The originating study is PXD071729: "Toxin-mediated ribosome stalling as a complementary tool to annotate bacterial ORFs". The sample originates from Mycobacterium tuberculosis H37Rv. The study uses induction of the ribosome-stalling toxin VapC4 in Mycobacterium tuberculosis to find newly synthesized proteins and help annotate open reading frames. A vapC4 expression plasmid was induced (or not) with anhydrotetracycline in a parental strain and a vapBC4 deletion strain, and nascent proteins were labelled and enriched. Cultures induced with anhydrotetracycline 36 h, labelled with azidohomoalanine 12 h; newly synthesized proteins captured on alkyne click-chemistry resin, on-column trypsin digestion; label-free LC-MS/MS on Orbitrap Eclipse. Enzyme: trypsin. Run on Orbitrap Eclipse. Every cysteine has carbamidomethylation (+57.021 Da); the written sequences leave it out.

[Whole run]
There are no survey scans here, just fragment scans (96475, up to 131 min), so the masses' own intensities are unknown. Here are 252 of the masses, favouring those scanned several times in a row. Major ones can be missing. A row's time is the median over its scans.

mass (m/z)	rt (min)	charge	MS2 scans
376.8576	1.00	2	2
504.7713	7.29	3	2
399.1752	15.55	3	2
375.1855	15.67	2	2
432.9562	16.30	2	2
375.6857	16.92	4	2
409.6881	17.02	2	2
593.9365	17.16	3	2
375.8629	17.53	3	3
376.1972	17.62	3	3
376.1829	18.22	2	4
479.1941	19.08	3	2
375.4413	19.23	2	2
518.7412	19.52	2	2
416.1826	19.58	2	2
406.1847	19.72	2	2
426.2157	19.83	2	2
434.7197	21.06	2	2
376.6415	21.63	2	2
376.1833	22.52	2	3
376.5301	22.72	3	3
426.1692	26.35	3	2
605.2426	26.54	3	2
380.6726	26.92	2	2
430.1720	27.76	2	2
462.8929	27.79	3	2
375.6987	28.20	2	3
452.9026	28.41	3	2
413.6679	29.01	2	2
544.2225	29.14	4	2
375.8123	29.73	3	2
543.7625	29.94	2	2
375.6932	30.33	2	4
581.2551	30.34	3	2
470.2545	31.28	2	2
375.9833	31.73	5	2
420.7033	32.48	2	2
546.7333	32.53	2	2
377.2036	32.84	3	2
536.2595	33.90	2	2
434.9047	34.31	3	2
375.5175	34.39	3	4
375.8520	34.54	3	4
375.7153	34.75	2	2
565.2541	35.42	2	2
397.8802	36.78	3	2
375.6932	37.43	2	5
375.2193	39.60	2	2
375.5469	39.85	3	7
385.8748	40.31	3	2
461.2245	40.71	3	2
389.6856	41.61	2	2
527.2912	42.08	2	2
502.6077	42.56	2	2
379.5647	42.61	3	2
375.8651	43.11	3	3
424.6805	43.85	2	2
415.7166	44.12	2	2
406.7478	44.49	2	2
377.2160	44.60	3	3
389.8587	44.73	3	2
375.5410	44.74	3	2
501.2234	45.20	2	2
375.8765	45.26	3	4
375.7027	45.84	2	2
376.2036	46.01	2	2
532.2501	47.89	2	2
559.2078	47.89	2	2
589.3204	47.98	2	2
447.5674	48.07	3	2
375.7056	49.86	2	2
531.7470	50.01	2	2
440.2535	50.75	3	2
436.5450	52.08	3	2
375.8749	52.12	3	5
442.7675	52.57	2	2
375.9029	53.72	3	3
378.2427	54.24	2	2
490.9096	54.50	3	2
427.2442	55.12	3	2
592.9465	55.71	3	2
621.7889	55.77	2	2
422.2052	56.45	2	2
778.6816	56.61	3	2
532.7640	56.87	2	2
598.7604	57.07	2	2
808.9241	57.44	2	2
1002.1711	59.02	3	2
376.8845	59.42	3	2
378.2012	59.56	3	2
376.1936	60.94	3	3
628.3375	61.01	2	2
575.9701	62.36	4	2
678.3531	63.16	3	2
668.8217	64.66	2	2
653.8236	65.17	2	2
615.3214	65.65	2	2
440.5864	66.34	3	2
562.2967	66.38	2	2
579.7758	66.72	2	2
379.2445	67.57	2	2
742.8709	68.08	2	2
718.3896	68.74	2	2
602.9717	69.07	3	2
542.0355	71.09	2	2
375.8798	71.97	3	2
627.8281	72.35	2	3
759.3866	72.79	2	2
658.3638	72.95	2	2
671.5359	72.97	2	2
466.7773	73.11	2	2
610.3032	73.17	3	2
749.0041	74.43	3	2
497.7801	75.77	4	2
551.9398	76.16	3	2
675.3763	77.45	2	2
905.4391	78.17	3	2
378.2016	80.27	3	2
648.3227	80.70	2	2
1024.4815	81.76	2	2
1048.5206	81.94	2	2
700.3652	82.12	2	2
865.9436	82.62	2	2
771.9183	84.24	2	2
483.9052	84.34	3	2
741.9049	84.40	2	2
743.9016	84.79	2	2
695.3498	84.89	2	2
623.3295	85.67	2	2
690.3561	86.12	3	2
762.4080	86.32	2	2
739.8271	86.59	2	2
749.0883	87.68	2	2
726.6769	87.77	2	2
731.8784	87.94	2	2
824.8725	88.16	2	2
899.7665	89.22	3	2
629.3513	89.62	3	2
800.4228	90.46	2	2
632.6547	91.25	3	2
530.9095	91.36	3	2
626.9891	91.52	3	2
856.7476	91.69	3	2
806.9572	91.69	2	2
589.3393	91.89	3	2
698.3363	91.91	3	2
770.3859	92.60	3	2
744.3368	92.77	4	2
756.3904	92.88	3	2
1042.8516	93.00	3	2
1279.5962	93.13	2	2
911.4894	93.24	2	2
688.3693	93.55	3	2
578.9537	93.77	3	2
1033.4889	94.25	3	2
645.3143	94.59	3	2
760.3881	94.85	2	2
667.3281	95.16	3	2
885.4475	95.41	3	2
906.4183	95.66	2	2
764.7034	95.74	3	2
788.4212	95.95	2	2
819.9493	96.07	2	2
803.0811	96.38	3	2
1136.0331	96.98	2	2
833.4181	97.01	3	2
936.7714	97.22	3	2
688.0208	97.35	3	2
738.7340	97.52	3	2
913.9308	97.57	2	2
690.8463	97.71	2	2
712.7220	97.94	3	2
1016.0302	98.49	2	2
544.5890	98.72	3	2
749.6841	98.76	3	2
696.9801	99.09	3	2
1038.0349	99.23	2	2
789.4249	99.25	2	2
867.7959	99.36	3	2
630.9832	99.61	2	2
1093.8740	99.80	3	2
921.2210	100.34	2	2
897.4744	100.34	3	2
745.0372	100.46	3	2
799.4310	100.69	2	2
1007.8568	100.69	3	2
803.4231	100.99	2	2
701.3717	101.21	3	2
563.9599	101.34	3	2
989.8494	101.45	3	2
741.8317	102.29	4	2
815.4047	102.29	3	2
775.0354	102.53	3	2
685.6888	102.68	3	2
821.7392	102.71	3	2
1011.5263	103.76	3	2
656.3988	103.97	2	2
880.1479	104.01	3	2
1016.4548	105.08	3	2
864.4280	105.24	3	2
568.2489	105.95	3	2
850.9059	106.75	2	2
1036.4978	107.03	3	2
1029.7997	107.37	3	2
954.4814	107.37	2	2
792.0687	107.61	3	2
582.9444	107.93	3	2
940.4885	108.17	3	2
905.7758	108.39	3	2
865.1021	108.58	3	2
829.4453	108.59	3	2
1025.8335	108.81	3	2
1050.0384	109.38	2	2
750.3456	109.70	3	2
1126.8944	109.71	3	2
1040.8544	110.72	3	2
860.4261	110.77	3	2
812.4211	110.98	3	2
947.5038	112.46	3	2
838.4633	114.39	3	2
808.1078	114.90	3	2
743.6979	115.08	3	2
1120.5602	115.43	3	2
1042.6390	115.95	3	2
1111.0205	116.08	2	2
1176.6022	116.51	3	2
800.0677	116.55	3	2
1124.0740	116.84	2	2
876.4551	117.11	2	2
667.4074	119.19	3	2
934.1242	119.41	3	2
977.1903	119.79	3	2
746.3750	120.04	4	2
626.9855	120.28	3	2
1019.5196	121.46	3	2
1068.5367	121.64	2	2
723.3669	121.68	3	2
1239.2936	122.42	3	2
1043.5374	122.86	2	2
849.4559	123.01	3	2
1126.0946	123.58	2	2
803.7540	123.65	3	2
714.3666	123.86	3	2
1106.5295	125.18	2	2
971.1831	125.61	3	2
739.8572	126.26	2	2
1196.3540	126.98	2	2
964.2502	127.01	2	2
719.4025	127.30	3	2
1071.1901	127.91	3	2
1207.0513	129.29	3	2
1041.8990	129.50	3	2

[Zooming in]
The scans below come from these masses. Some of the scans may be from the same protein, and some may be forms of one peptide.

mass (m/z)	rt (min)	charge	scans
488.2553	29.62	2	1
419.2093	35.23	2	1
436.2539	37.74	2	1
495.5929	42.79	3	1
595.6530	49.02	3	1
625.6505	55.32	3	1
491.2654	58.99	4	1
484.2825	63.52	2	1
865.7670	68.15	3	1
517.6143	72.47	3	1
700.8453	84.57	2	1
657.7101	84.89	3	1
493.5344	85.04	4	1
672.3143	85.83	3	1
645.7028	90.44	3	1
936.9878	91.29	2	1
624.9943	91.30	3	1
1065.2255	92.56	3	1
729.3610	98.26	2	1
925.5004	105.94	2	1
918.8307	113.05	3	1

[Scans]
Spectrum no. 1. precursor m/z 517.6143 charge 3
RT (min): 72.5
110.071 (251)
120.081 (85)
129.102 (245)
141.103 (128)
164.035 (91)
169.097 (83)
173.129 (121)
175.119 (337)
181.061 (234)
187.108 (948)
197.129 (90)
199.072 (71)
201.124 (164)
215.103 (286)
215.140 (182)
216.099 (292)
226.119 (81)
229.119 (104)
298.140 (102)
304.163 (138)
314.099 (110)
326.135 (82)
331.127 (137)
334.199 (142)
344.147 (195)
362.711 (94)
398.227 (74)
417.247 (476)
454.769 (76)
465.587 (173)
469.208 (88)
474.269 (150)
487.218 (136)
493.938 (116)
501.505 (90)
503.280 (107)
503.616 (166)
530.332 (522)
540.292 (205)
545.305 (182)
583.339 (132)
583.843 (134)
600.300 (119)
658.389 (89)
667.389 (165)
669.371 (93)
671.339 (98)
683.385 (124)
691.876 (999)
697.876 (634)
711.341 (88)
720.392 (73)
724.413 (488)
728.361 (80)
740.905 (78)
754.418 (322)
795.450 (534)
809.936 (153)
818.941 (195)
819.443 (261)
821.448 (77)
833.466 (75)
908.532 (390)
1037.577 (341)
Interpretation: APPNRDELLAAVER
Confidence: 90%
Could also be: none close
From: Conserved protein (Rv2042c, O53486)
Labelled peaks: y1 175.119, y2 304.163, y4 474.269, y5 545.305, y6 658.389, y12(2+) 691.876, y13(3+) 493.938, b2 169.097, a2 141.103
Likely also present: SQDVELGGDKELAGHILER (4+, m/z 517.27): b2 216.099, b3 331.127, y3 417.247, y4 530.332, y5 667.389, y6 724.413, y7 795.450, y8 908.532, y9 1037.577

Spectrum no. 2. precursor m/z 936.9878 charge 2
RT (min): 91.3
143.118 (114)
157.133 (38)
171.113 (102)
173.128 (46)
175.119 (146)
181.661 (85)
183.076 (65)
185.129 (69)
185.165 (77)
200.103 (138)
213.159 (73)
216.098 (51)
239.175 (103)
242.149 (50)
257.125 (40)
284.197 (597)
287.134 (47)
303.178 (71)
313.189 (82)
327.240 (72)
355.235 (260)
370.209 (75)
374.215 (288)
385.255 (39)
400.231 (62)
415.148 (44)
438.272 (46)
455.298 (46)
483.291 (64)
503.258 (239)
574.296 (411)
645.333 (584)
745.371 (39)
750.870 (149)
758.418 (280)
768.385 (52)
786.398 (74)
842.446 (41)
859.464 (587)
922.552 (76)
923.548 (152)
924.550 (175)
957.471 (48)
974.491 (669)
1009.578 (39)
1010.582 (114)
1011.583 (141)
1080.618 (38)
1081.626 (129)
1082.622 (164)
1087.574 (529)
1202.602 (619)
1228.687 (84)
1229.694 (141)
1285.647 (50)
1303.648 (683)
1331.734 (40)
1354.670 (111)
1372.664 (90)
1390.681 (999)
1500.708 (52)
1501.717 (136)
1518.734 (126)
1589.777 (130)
Interpretation: GLIAQSTDLDTLAAEAQR
Confidence: 99%
Could also be: none close
From: Tyrosine--tRNA ligase (tyrS, P9WFT1)
Labelled peaks: y1 175.119, y2 303.178, y3 374.215, y4 503.258, y5 574.296, y6 645.333, y7 758.418, y8 859.464, y9 974.491, y10 1087.574, y11 1202.602, y12 1303.648, y13 1390.681, y14 1518.734, y15 1589.777, b2 171.113, b3 284.197, b4 355.235, b5 483.291, b8 786.398, y9-NH3 957.471, y12-H2O 1285.647, y13-H2O 1372.664, y14-NH3 1501.717, y14-H2O(2+) 750.870, b8-H2O 768.385, a2 143.118, a4 327.240, a5 455.298, internal-IA-CO 157.133, internal-IA 185.129, internal-AQ 200.103, internal-QS 216.098, internal-AQS 287.134, internal-IAQ 313.189

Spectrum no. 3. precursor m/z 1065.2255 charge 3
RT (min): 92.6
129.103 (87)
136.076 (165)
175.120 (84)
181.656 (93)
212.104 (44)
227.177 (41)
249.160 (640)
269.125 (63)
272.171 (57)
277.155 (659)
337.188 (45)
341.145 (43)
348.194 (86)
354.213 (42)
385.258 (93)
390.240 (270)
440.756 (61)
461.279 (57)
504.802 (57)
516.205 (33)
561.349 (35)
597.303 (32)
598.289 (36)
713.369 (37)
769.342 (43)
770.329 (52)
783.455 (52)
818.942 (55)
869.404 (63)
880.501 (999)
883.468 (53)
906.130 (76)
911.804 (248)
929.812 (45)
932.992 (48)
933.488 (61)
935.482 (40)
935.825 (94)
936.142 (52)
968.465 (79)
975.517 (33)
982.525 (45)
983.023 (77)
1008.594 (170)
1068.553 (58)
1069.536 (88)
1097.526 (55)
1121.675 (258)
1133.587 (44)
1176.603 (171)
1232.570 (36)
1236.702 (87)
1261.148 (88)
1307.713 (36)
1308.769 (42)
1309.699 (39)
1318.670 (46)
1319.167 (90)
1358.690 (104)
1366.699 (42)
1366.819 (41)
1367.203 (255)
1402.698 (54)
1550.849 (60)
Interpretation: YIIAPN[Deamidated]GLSQGDVVESGANADIKPGNNLPLR
Confidence: 70%
Could also be: YIIAPNGLSQ[Deamidated]GDVVESGANADIKPGNNLPLR [15%]
From: Large ribosomal subunit protein uL2 (rplB, P9WHA5)
Labelled peaks (top candidate): y1 175.120, y3 385.258, y7 783.455, y8 880.501, y8(2+) 440.756, y9 1008.594, y9(2+) 504.802, y10 1121.675, y10(2+) 561.349, y11 1236.702, y16(2+) 818.942, y17(2+) 883.468, y18(2+) 932.992, y19(2+) 982.525, y21(2+) 1068.553, y25(2+) 1261.148, y26(2+) 1318.670, y27(2+) 1367.203, y28(2+) 1402.698, y28(3+) 935.482, b2 277.155, b3 390.240, b4 461.279, y27-NH3(2+) 1358.690, a2 249.160, internal-II 227.177, internal-PGN 269.125, internal-APN[Deamidated]G 341.145, internal-PN[Deamidated]GLSQ 598.289, immonium Y 136.076, y18(2+) iso1 933.488, y28(3+) iso1 935.825, y19(2+) iso1 983.023, y26(2+) iso1 1319.167

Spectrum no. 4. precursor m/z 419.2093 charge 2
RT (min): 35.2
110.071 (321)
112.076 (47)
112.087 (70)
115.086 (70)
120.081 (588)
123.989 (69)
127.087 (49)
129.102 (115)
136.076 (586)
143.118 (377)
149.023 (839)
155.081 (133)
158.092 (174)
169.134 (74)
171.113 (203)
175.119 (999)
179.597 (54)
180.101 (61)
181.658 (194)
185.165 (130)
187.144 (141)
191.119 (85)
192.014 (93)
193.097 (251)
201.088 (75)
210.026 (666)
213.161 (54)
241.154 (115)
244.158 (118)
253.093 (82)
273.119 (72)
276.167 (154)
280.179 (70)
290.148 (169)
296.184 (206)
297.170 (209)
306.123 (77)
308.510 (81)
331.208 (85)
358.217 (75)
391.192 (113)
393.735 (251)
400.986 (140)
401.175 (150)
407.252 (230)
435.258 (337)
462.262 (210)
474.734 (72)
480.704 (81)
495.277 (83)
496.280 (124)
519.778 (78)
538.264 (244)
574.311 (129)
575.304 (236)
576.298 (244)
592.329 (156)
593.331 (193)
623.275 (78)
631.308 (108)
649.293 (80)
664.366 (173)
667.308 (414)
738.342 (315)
Interpretation: VAEFTDR
Confidence: 99%
Could also be: none close
From: Trehalose-phosphate phosphatase (otsB, P9WFZ5)
Labelled peaks: y1 175.119, y2 290.148, y3 391.192, y4 538.264, y5 667.308, y6 738.342, b2 171.113, y1-NH3 158.092, y2-NH3 273.119, y5-H2O 649.293, a2 143.118, immonium R-NH3 112.087, immonium F 120.081

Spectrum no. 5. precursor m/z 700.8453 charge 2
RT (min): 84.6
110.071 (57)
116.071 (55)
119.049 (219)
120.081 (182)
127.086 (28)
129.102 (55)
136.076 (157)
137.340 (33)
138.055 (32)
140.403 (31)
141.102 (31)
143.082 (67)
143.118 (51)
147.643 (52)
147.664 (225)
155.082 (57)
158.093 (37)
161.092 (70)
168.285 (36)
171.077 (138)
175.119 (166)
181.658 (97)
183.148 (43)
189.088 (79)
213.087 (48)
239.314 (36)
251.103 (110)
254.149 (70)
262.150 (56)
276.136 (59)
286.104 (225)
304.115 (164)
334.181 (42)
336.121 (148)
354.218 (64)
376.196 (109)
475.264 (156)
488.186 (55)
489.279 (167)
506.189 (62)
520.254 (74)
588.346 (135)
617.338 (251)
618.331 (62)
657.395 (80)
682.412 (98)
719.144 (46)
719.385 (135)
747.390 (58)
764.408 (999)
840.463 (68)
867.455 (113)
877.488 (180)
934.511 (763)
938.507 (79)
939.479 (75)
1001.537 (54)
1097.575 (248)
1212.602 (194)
Interpretation: unidentified

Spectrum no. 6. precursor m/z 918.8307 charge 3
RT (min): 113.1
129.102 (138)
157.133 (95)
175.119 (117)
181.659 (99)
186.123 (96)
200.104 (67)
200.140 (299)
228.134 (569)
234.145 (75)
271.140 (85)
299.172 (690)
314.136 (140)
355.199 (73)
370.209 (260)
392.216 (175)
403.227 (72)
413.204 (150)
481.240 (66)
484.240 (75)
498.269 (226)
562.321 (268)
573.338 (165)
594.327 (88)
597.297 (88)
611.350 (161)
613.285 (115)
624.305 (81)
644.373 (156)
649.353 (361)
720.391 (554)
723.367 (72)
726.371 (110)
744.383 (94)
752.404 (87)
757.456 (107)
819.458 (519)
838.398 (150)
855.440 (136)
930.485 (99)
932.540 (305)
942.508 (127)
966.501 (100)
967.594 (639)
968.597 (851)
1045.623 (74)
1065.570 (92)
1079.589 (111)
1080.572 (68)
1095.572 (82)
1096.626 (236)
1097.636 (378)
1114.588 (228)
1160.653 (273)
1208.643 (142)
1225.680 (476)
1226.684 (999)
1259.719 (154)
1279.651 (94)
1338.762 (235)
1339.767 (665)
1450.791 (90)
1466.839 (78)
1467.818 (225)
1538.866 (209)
Interpretation: ETTVAELKPGSPDGIVDLLVASGLSASK
Confidence: 90%
Could also be: none close
From: Tyrosine--tRNA ligase (tyrS, P9WFT1)
Labelled peaks: y2 234.145, y4 392.216, y6 562.321, y7 649.353, y8 720.391, y9 819.458, y10 932.540, y11 1045.623, y12 1160.653, y13 1259.719, b7 744.383, b17(2+) 855.440, y1-H2O 129.102, b3-H2O 314.136, b4-H2O 413.204, b5-H2O 484.240, b6-H2O 613.285, b7-H2O 726.371, b11-H2O 1095.572
Likely also present: NLAAQIEEPILAGLIDR (2+, m/z 918.52): y1 175.119, b2 228.134, b3 299.172, b4 370.209, b5 498.269, y5 573.338, b6 611.350, y6 644.373, y7 757.456, y9 967.594, y11 1225.680, y12 1338.762

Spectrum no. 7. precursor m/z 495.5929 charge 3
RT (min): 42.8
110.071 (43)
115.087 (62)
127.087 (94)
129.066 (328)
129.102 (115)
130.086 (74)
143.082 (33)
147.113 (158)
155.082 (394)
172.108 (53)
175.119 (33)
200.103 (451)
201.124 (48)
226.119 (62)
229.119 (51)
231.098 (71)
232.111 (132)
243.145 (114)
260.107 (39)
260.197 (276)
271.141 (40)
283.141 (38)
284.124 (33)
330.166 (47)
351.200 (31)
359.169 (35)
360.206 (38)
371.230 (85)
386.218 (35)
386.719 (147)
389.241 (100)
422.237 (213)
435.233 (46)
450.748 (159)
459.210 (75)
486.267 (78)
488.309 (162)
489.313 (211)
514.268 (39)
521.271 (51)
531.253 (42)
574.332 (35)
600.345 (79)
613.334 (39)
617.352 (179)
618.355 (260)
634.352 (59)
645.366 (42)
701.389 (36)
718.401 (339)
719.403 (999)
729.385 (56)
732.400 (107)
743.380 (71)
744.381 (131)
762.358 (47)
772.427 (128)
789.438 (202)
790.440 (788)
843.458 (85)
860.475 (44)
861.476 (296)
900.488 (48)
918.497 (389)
Interpretation: CVVVSAHSAGVTAAR
Confidence: 90%
Could also be: none close
From: Trehalose-phosphate phosphatase (otsB, P9WFZ5)
Labelled peaks: y1 175.119, y6 574.332, y7 645.366, y8 732.400, y9(2+) 435.233, y11(2+) 514.268, y13(2+) 613.334, b2 260.107, a2 232.111, immonium H 110.071
Likely also present: AGAATEVELK (2+, m/z 494.77): b2 129.066, y1 147.113, b3 200.103, y2 260.197, b4 271.141, y3 389.241, y4 488.309, y5 617.352, y6 718.401, y7 789.438, y8 860.475

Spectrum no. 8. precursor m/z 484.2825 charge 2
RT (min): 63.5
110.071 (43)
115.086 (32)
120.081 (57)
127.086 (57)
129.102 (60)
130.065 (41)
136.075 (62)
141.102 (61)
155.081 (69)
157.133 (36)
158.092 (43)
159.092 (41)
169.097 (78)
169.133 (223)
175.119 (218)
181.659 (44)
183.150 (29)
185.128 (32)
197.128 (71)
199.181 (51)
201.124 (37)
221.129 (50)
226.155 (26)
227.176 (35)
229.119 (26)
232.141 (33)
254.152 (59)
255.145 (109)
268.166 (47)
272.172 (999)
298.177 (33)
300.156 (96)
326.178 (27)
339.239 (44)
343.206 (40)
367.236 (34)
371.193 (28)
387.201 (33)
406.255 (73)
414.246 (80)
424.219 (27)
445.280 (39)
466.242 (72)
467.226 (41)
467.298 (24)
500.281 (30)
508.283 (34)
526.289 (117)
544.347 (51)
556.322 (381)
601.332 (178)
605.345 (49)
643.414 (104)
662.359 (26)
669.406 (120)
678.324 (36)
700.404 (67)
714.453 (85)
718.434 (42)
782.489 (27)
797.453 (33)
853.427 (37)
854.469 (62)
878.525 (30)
Interpretation: LGPVTIDPR
Confidence: 99%
Could also be: none close
From: Trehalose-phosphate phosphatase (otsB, P9WFZ5)
Labelled peaks: y1 175.119, y2 272.172, y3 387.201, y4 500.281, y5 601.332, y6 700.404, y7 797.453, y8 854.469, b3 268.166, b4 367.236, y1-NH3 158.092, y2-NH3 255.145, a4 339.239, internal-GPV 254.152, internal-PVT 298.177, internal-PVTID 526.289
Likely also present: ADLLAAAAPR (2+, m/z 484.78): b3 300.156, y3 343.206, y4 414.246, y6 556.322, y7 669.406, y8 782.489

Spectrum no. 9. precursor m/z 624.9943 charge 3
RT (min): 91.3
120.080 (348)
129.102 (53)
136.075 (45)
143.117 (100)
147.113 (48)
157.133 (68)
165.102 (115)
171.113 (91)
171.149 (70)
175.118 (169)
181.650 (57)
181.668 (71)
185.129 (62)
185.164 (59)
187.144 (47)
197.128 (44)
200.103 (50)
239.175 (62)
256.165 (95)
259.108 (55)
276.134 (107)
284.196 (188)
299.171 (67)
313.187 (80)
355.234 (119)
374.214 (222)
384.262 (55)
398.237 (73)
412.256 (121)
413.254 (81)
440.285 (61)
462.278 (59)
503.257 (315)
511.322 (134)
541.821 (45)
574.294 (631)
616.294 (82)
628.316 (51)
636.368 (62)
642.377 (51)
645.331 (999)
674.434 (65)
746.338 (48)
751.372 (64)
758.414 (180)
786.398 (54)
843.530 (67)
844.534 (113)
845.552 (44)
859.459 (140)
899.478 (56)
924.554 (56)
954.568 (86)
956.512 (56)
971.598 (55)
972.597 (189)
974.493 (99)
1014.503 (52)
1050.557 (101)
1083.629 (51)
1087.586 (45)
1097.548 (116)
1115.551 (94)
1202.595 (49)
Same neutral mass as scan 2, at another charge and at about the same time. Recurring here: scan 2's y4, y5, y6, y7, y8, y9, y10 and y11.
Interpretation: GLIAQSTDLDTLAAEAQR
Confidence: 99%
Could also be: none close
From: Tyrosine--tRNA ligase (tyrS, P9WFT1)
Labelled peaks: y1 175.118, y3 374.214, y4 503.257, y5 574.294, y6 645.331, y7 758.414, y8 859.459, y9 974.493, y10 1087.586, y11 1202.595, b2 171.113, b3 284.196, b4 355.234, b8 786.398, b9 899.478, b10 1014.503, b11 1115.551, b11-H2O 1097.548, a2 143.117, internal-IA-CO 157.133, internal-IA 185.129, internal-AQ 200.103, internal-LAA 256.165, internal-IAQ 313.187

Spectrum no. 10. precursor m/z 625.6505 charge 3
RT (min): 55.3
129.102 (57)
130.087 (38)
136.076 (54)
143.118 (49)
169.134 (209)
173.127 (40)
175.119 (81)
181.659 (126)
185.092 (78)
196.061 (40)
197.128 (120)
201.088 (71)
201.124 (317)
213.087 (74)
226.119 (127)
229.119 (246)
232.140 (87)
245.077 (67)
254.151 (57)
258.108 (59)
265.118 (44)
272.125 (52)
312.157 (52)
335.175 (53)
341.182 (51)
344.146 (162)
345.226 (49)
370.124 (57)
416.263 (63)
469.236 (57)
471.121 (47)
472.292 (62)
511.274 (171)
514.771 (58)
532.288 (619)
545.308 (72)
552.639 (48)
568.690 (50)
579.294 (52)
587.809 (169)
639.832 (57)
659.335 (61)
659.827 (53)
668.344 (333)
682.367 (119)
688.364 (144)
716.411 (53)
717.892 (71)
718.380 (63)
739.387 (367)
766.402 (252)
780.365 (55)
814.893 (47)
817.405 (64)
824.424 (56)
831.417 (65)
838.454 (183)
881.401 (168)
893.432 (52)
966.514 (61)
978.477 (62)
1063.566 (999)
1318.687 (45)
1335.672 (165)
Interpretation: VEDPVGSQPQVGHEAIGR
Confidence: 99%
Could also be: none close
From: Conserved protein (Rv2042c, O53486)
Labelled peaks: y1 175.119, y2 232.140, y3 345.226, y4 416.263, y5 545.308, y6 682.367, y7 739.387, y8 838.454, y9 966.514, y10 1063.566, y10(2+) 532.288, y12(2+) 639.832, y13 1335.672, y13(2+) 668.344, y15(2+) 766.402, y15(3+) 511.274, b2 229.119, b3 344.146, y11-NH3(2+) 587.809, y13-H2O(2+) 659.335, y13-NH3(2+) 659.827, a2 201.124, internal-PV-CO 169.134, internal-DP-CO 185.092, internal-PV 197.128, internal-EA 201.088, internal-DP 213.087, internal-QP 226.119, internal-ED 245.077, internal-PVG 254.151, internal-DPV 312.157, internal-PVGS 341.182

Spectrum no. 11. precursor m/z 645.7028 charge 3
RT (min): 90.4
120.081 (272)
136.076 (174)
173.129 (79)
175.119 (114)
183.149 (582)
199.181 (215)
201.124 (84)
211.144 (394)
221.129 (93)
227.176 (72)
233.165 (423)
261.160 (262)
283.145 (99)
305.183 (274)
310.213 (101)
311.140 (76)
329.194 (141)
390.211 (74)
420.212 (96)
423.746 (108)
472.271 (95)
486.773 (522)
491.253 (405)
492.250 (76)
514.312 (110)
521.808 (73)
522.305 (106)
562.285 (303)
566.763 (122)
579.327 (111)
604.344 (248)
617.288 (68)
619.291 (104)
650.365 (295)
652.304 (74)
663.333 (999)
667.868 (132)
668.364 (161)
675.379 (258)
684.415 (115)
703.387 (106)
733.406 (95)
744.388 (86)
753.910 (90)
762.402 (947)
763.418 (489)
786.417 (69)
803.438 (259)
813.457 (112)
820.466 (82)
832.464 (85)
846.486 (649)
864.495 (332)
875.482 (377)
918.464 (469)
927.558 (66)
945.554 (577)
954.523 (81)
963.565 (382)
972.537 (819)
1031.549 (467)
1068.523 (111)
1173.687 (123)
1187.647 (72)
Interpretation: LGATVHALTVPLVTAADGTK
Confidence: 99%
Could also be: none close
From: Tyrosine--tRNA ligase (tyrS, P9WFT1)
Labelled peaks: y3 305.183, y4 420.212, y6 562.285, y7 663.333, y8 762.402, y9 875.482, y10 972.537, y10(2+) 486.773, b6 579.327, b7 650.365, b9 864.495, b10 963.565, y8-H2O 744.388, y10-H2O 954.523, b9-H2O 846.486, b9-H2O(2+) 423.746, b10-H2O 945.554, b11-H2O(2+) 521.808, internal-TV-CO 173.129, internal-PL-CO 183.149, internal-TV 201.124, internal-PL 211.144, internal-VPL 310.213
Likely also present: FLLDQAITSAGR (2+, m/z 646.35): y1 175.119, b2 261.160, y4 390.211, y6 604.344, y7 675.379, y8 803.438, y9 918.464, y10 1031.549

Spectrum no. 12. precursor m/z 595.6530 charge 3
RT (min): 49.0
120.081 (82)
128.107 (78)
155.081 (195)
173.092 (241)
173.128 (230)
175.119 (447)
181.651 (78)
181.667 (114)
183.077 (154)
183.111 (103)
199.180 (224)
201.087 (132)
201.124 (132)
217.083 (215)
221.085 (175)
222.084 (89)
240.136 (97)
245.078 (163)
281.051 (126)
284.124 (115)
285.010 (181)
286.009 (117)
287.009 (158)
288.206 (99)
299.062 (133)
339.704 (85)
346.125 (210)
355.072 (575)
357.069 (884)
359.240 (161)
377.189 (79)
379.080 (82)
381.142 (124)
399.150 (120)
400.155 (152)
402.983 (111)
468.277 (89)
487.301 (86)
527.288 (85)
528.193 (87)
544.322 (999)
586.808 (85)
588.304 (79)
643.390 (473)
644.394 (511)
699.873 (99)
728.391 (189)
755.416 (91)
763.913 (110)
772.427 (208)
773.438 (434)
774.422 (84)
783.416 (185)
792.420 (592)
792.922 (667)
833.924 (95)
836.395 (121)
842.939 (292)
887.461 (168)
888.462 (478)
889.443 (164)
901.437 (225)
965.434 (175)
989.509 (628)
Interpretation: VTGAGSTVAVSLASDHRR at M+1
Confidence: 90%
Could also be: none close
From: Conserved protein (Rv2042c, O53486)
Labelled peaks: y1 175.119, y3 468.277, y13(2+) 699.873, y14(2+) 728.391, y15(2+) 763.913, y16(2+) 792.420, y17(2+) 842.939, b2 201.124, y16-H2O(2+) 783.416, y17-H2O(2+) 833.924, b2-H2O 183.111, b3-H2O 240.136, a2 173.128, y16(2+) iso1 792.922

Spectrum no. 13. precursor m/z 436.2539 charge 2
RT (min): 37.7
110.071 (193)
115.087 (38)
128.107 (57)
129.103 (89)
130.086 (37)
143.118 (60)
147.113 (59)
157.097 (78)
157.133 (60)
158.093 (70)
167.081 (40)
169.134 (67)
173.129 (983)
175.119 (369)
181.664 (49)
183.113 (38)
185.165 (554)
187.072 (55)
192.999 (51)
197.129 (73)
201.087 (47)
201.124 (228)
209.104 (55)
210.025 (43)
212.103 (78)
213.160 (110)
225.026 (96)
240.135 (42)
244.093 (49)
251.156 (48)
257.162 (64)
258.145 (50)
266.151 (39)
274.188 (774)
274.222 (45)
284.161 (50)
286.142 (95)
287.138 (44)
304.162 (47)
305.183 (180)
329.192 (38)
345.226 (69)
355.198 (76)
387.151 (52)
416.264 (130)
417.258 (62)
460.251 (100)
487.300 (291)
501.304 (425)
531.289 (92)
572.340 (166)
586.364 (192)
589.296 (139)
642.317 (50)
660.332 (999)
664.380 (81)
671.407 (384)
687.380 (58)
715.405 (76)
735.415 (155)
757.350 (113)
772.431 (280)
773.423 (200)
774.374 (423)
Interpretation: VGEVAAAVR
Confidence: 99%
Could also be: none close
From: Trehalose-phosphate phosphatase (otsB, P9WFZ5)
Labelled peaks: y1 175.119, y2 274.188, y3 345.226, y4 416.264, y5 487.300, y6 586.364, y7 715.405, y8 772.431, b2 157.097, b3 286.142, y1-NH3 158.093, y2-NH3 257.162, a2 129.103, a3 258.145
Likely also present: TVVAPVSAK (2+, m/z 436.27): y1 147.113, b2 201.124, y3 305.183, y5 501.304, y6 572.340, y7 671.407

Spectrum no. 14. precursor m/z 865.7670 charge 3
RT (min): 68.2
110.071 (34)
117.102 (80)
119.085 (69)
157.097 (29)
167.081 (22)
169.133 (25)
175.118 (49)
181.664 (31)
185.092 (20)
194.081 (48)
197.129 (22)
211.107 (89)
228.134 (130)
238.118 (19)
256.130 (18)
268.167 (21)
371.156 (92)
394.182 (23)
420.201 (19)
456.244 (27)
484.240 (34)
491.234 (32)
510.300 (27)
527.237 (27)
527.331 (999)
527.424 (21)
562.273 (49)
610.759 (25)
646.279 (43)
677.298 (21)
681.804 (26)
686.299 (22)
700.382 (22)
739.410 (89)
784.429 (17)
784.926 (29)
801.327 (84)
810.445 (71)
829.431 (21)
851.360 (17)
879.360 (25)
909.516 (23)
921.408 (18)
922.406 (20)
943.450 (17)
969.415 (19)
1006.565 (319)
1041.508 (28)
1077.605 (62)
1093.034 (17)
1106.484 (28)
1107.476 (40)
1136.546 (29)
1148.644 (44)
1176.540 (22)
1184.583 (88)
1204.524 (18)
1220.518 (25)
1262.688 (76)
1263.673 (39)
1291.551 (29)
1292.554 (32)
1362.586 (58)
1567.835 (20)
Interpretation: VQPSADLSDDPAHNAAPVAPDPGVVR
Confidence: 90%
Could also be: none close
From: FHA domain-containing protein (Rv3863, P96214)
Labelled peaks: y1 175.118, y5 527.331, y7 739.410, y8 810.445, y9 909.516, y10 1006.565, y11 1077.605, y12 1148.644, y13 1262.688, y14(2+) 700.382, y16 1567.835, y16(2+) 784.429, y24(2+) 1184.583, b2 228.134, y5-NH3 510.300, b2-NH3 211.107, internal-GV 157.097, internal-PS-H2O 167.081, internal-PV-CO 169.133, internal-PS 185.092, internal-PV 197.129, internal-PSA-H2O 238.118, internal-PSA 256.130, internal-APV 268.167, internal-PSAD 371.156, internal-AHNA 394.182, internal-PAHN 420.201, internal-PSADL 484.240, internal-PAHNA 491.234, internal-PAHNAA 562.273, immonium H 110.071, y16(2+) iso1 784.926

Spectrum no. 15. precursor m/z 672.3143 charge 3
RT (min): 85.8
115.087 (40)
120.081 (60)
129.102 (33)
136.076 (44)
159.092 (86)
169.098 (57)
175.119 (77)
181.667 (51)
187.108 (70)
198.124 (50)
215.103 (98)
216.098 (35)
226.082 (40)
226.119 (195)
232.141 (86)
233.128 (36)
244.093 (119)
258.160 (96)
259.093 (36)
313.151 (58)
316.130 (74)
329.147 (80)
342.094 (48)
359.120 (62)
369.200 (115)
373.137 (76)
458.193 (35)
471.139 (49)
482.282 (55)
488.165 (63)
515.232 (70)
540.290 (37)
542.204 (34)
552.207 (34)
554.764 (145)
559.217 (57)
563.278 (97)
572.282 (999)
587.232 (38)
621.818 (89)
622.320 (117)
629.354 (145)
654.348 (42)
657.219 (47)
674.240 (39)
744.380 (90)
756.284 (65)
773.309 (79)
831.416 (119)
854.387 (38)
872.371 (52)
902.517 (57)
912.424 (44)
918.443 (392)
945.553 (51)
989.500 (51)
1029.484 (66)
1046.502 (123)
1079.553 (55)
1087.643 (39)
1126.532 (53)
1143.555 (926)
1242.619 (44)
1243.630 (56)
Interpretation: VDNEEWVPQSSDFLHGR
Confidence: 99%
Could also be: none close
From: Tyrosine--tRNA ligase (tyrS, P9WFT1)
Labelled peaks: y1 175.119, y2 232.141, y3 369.200, y4 482.282, y5 629.354, y6 744.380, y7 831.416, y8 918.443, y9 1046.502, y10 1143.555, y10(2+) 572.282, y11 1242.619, y11(2+) 621.818, b2 215.103, b3 329.147, b4 458.193, b5 587.232, b6 773.309, b7 872.371, y4-NH3(2+) 233.128, y9-NH3 1029.484, y10-NH3 1126.532, y10-H2O(2+) 563.278, b6-NH3 756.284, a2 187.108, internal-PQ-CO 198.124, internal-QS 216.098, internal-NE-H2O 226.082, internal-PQ 226.119, internal-NE 244.093, internal-EE 259.093, internal-PQS 313.151, internal-EW 316.130, internal-DNE 359.120, internal-NEE 373.137, internal-DNEE 488.165, internal-NEEW 559.217, immonium F 120.081, immonium W 159.092, y11(2+) iso1 622.320, y11 iso1 1243.630

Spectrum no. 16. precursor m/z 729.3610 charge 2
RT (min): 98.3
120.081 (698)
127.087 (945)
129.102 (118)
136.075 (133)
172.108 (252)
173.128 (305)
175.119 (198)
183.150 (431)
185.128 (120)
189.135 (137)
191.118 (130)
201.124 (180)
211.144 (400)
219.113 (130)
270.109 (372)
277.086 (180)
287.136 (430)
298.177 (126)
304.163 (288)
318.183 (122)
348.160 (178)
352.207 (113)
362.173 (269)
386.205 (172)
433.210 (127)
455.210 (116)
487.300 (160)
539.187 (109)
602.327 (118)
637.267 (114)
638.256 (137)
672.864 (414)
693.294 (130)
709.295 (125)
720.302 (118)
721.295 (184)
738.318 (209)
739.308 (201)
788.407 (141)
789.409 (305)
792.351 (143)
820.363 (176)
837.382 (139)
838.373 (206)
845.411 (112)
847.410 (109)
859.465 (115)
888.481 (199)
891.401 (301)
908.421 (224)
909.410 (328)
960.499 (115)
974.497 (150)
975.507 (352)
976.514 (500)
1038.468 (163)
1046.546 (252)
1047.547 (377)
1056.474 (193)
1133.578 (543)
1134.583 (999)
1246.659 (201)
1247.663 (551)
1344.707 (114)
Interpretation: no peptide assigned

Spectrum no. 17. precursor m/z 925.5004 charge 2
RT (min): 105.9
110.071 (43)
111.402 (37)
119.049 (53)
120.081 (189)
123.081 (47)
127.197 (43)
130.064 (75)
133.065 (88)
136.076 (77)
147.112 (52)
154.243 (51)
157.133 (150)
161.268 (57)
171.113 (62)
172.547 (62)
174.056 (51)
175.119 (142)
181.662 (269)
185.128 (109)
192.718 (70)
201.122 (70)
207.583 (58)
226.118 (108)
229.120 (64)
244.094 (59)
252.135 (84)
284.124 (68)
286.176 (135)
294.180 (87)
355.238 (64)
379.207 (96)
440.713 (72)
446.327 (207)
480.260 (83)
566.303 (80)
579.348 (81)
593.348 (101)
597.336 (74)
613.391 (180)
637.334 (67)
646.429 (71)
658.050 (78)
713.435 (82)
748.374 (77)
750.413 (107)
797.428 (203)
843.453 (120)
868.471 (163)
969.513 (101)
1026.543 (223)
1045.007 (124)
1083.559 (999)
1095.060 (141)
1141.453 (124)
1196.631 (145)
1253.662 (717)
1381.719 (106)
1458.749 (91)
Interpretation: ALLGNQGLGGTAGFLTGFR
Confidence: 99%
Could also be: none close
From: Conserved protein (Rv2042c, O53486)
Labelled peaks: y1 175.119, y3 379.207, y4 480.260, y5 593.348, y7 797.428, y8 868.471, y9 969.513, y10 1026.543, y11 1083.559, y12 1196.631, y13 1253.662, y14 1381.719, y15(2+) 748.374, b2 185.128, b4 355.238, b6 597.336, b7-NH3 637.334, b8-NH3 750.413, a2 157.133, internal-LG 171.113, immonium F 120.081

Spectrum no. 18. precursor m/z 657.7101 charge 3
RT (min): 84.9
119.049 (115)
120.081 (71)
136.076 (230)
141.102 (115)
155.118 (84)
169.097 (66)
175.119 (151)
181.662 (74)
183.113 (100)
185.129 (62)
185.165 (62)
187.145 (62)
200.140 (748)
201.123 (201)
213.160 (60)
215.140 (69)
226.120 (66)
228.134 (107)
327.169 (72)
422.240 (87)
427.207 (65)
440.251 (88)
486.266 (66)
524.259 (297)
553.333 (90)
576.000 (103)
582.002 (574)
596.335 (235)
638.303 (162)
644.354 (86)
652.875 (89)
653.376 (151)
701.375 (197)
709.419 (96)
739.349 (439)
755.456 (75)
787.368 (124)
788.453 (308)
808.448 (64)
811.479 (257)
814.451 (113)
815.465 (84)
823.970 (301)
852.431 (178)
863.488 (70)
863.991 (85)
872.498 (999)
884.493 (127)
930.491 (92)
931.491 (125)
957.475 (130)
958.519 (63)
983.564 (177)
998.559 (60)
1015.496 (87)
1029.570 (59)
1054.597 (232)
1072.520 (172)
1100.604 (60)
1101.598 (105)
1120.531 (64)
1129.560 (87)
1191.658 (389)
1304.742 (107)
Interpretation: NIPAGTLIHAVELRPGGGAK
Confidence: 99%
Could also be: none close
From: Large ribosomal subunit protein uL2 (rplB, P9WHA5)
Labelled peaks: y6 486.266, y8 755.456, y9 884.493, y10 983.564, y11 1054.597, y12 1191.658, y12(2+) 596.335, y13 1304.742, y13(2+) 652.875, y14(2+) 709.419, y16(2+) 788.453, y17(2+) 823.970, y18(2+) 872.498, y18(3+) 582.002, b2 228.134, y2-NH3 201.123, y17-NH3(2+) 815.465, y18-H2O(2+) 863.488, y18-NH3(2+) 863.991, a2 200.140, internal-PA-CO 141.102, internal-PA 169.097, internal-TL-CO 187.145, internal-TL 215.140, internal-PAG 226.120, internal-PAGT 327.169, internal-PAGTL 440.251, internal-PAGTLI 553.333
Likely also present: M[Oxidation]PTVQVDIGYITNPHDR (3+, m/z 657.99): y1 175.119, y3 427.207, y4 524.259, y5 638.303, y6 739.349, b7 787.368, y7 852.431, b9 957.475, y8 1015.496, y9 1072.520, b10 1120.531

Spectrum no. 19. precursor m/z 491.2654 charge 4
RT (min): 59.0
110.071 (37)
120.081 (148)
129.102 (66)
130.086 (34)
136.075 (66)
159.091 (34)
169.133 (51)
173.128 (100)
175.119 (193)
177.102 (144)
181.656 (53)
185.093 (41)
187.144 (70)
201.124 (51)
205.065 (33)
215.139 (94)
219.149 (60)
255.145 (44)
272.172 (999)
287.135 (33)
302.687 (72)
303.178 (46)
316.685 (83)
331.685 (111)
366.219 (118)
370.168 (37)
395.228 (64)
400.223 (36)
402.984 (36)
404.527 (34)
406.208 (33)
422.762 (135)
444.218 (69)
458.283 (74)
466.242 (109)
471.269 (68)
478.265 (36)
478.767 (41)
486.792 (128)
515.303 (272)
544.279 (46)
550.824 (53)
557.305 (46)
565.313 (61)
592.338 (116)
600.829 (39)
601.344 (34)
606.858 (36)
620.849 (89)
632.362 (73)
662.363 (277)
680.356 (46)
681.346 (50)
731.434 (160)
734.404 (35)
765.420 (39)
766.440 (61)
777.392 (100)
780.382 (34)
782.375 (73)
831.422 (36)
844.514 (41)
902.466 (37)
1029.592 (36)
Interpretation: AGHRPIVLAGGATGM[Oxidation]IGDPR
Confidence: 99%
Could also be: none close
From: Tyrosine--tRNA ligase (tyrS, P9WFT1)
Labelled peaks: y1 175.119, y2 272.172, y4 444.218, y5 557.305, b6 632.362, b6(2+) 316.685, b7 731.434, b7(2+) 366.219, b8 844.514, b8(2+) 422.762, b9(2+) 458.283, b10(2+) 486.792, b11 1029.592, b11(2+) 515.303, b12(2+) 550.824, b13(2+) 601.344, y2-NH3 255.145, y3-NH3 370.168, b13-H2O(2+) 592.338, b14-H2O(2+) 620.849, internal-GM[Oxidation] 205.065, internal-GGAT 287.135, immonium H 110.071

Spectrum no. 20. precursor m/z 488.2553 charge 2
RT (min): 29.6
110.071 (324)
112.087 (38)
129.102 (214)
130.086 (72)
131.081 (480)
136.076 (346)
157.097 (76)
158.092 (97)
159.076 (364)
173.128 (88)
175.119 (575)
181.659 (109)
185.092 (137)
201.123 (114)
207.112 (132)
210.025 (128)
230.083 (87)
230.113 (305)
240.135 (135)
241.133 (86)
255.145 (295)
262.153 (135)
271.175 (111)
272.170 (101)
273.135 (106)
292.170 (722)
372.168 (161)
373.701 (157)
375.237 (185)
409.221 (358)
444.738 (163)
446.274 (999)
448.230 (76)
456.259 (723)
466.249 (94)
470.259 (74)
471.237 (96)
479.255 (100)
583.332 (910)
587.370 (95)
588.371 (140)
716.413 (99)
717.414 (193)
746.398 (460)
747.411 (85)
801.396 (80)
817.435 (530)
Interpretation: SAAYHALSR
Confidence: 99%
Could also be: none close
From: Conserved protein (Rv2042c, O53486)
Labelled peaks: y1 175.119, y2 262.153, y3 375.237, y4 446.274, y5 583.332, y5(2+) 292.170, y6 746.398, y6(2+) 373.701, y7 817.435, y7(2+) 409.221, y8(2+) 444.738, b2 159.076, b3 230.113, b8 801.396, y1-NH3 158.092, a2 131.081, parent-H2O(2+) 479.255, internal-LS-CO 173.128, internal-LS 201.123, internal-AYH 372.168, immonium H 110.071, immonium R-NH3 112.087, immonium Y 136.076

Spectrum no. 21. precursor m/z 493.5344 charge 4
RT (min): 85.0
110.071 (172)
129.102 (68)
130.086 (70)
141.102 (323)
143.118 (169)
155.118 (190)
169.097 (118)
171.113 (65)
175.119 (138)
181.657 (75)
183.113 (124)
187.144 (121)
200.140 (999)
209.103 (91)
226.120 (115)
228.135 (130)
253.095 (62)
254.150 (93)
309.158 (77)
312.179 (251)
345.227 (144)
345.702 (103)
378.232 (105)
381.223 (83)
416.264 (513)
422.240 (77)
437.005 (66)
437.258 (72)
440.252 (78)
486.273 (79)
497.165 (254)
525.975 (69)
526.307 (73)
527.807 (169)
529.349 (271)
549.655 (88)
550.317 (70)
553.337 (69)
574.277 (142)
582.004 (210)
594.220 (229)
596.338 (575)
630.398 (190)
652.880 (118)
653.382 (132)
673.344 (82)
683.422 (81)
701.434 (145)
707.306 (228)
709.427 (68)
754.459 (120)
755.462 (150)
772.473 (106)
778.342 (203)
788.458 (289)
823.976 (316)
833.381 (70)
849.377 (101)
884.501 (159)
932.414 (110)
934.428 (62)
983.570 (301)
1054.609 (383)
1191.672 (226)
Same neutral mass as scan 18, in a different charge state and at about the same time. Shared peaks include that scan's y11, y12, y12(2+), y13(2+), y14(2+), y16(2+), y17(2+) and y18(3+).
Interpretation: NIPAGTLIHAVELRPGGGAK
Confidence: 99%
Could also be: none close
From: Large ribosomal subunit protein uL2 (rplB, P9WHA5)
Labelled peaks: y6 486.273, y8 755.462, y8(2+) 378.232, y9 884.501, y10 983.570, y11 1054.609, y11(2+) 527.807, y12 1191.672, y12(2+) 596.338, y13(2+) 652.880, y14(2+) 709.427, y16(2+) 788.458, y16(3+) 525.975, y17(2+) 823.976, y17(3+) 549.655, y18(3+) 582.004, b2 228.135, y1-H2O 129.102, y1-NH3 130.086, a2 200.140, internal-PA-CO 141.102, internal-AV-CO 143.118, internal-PA 169.097, internal-AV 171.113, internal-HA 209.103, internal-PAG 226.120, internal-PAGTL 440.252, internal-PAGTLI 553.337, immonium H 110.071, y16(3+) iso1 526.307, y13(2+) iso1 653.382
Likely also present: DHEDPLAATIALGR (3+, m/z 493.59): y1 175.119, b2 253.095, y3 345.227, y4 416.264, b4 497.165, y5 529.349, b5 594.220, y6 630.398, y7 701.434, b6 707.306, y8 772.473, b7 778.342, b8 849.377

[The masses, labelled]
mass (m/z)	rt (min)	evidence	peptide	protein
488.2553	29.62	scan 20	SAAYHALSR	Conserved protein (O53486)
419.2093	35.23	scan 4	VAEFTDR	otsB
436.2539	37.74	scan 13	VGEVAAAVR	otsB
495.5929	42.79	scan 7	CVVVSAHSAGVTAAR	otsB
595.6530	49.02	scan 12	VTGAGSTVAVSLASDHRR at M+1	Conserved protein (O53486)
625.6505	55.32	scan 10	VEDPVGSQPQVGHEAIGR	Conserved protein (O53486)
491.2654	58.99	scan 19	AGHRPIVLAGGATGM[Oxidation]IGDPR	tyrS
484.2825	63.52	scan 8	LGPVTIDPR	otsB
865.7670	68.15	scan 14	VQPSADLSDDPAHNAAPVAPDPGVVR	FHA domain-containing protein (P96214)
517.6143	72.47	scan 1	APPNRDELLAAVER	Conserved protein (O53486)
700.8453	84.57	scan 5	unassigned	-
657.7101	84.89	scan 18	NIPAGTLIHAVELRPGGGAK	rplB
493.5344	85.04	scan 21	NIPAGTLIHAVELRPGGGAK	rplB
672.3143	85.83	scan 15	VDNEEWVPQSSDFLHGR	tyrS
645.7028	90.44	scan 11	LGATVHALTVPLVTAADGTK	tyrS
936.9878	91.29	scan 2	GLIAQSTDLDTLAAEAQR	tyrS
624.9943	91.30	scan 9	GLIAQSTDLDTLAAEAQR	tyrS
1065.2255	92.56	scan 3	YIIAPN[Deamidated]GLSQGDVVESGANADIKPGNNLPLR (site uncertain)	rplB
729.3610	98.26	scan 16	unassigned	-
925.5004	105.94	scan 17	ALLGNQGLGGTAGFLTGFR	Conserved protein (O53486)
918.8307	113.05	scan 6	ETTVAELKPGSPDGIVDLLVASGLSASK	tyrS

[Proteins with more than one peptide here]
- Scans 1, 10, 12, 17 and 20: 5 peptides of Conserved protein (Rv2042c, O53486). These scans cover residues 2-15, 38-55, 148-166, 189-197 and 226-243 of its 265 residues.
- Scans 2, 6, 9, 11, 15 and 19: 5 peptides of Tyrosine--tRNA ligase (tyrS, P9WFT1). These scans cover residues 13-30, 63-82, 212-231, 344-371 and 390-406 of its 424 residues.
- Scans 3, 18 and 21: 2 peptides of Large ribosomal subunit protein uL2 (rplB, P9WHA5). These scans cover residues 104-154 of its 280 residues.
- Scans 4, 7, 8 and 13: 4 peptides of Trehalose-phosphate phosphatase (otsB, P9WFZ5). These scans cover residues 4-12, 64-78, 269-277 and 372-378 of its 391 residues.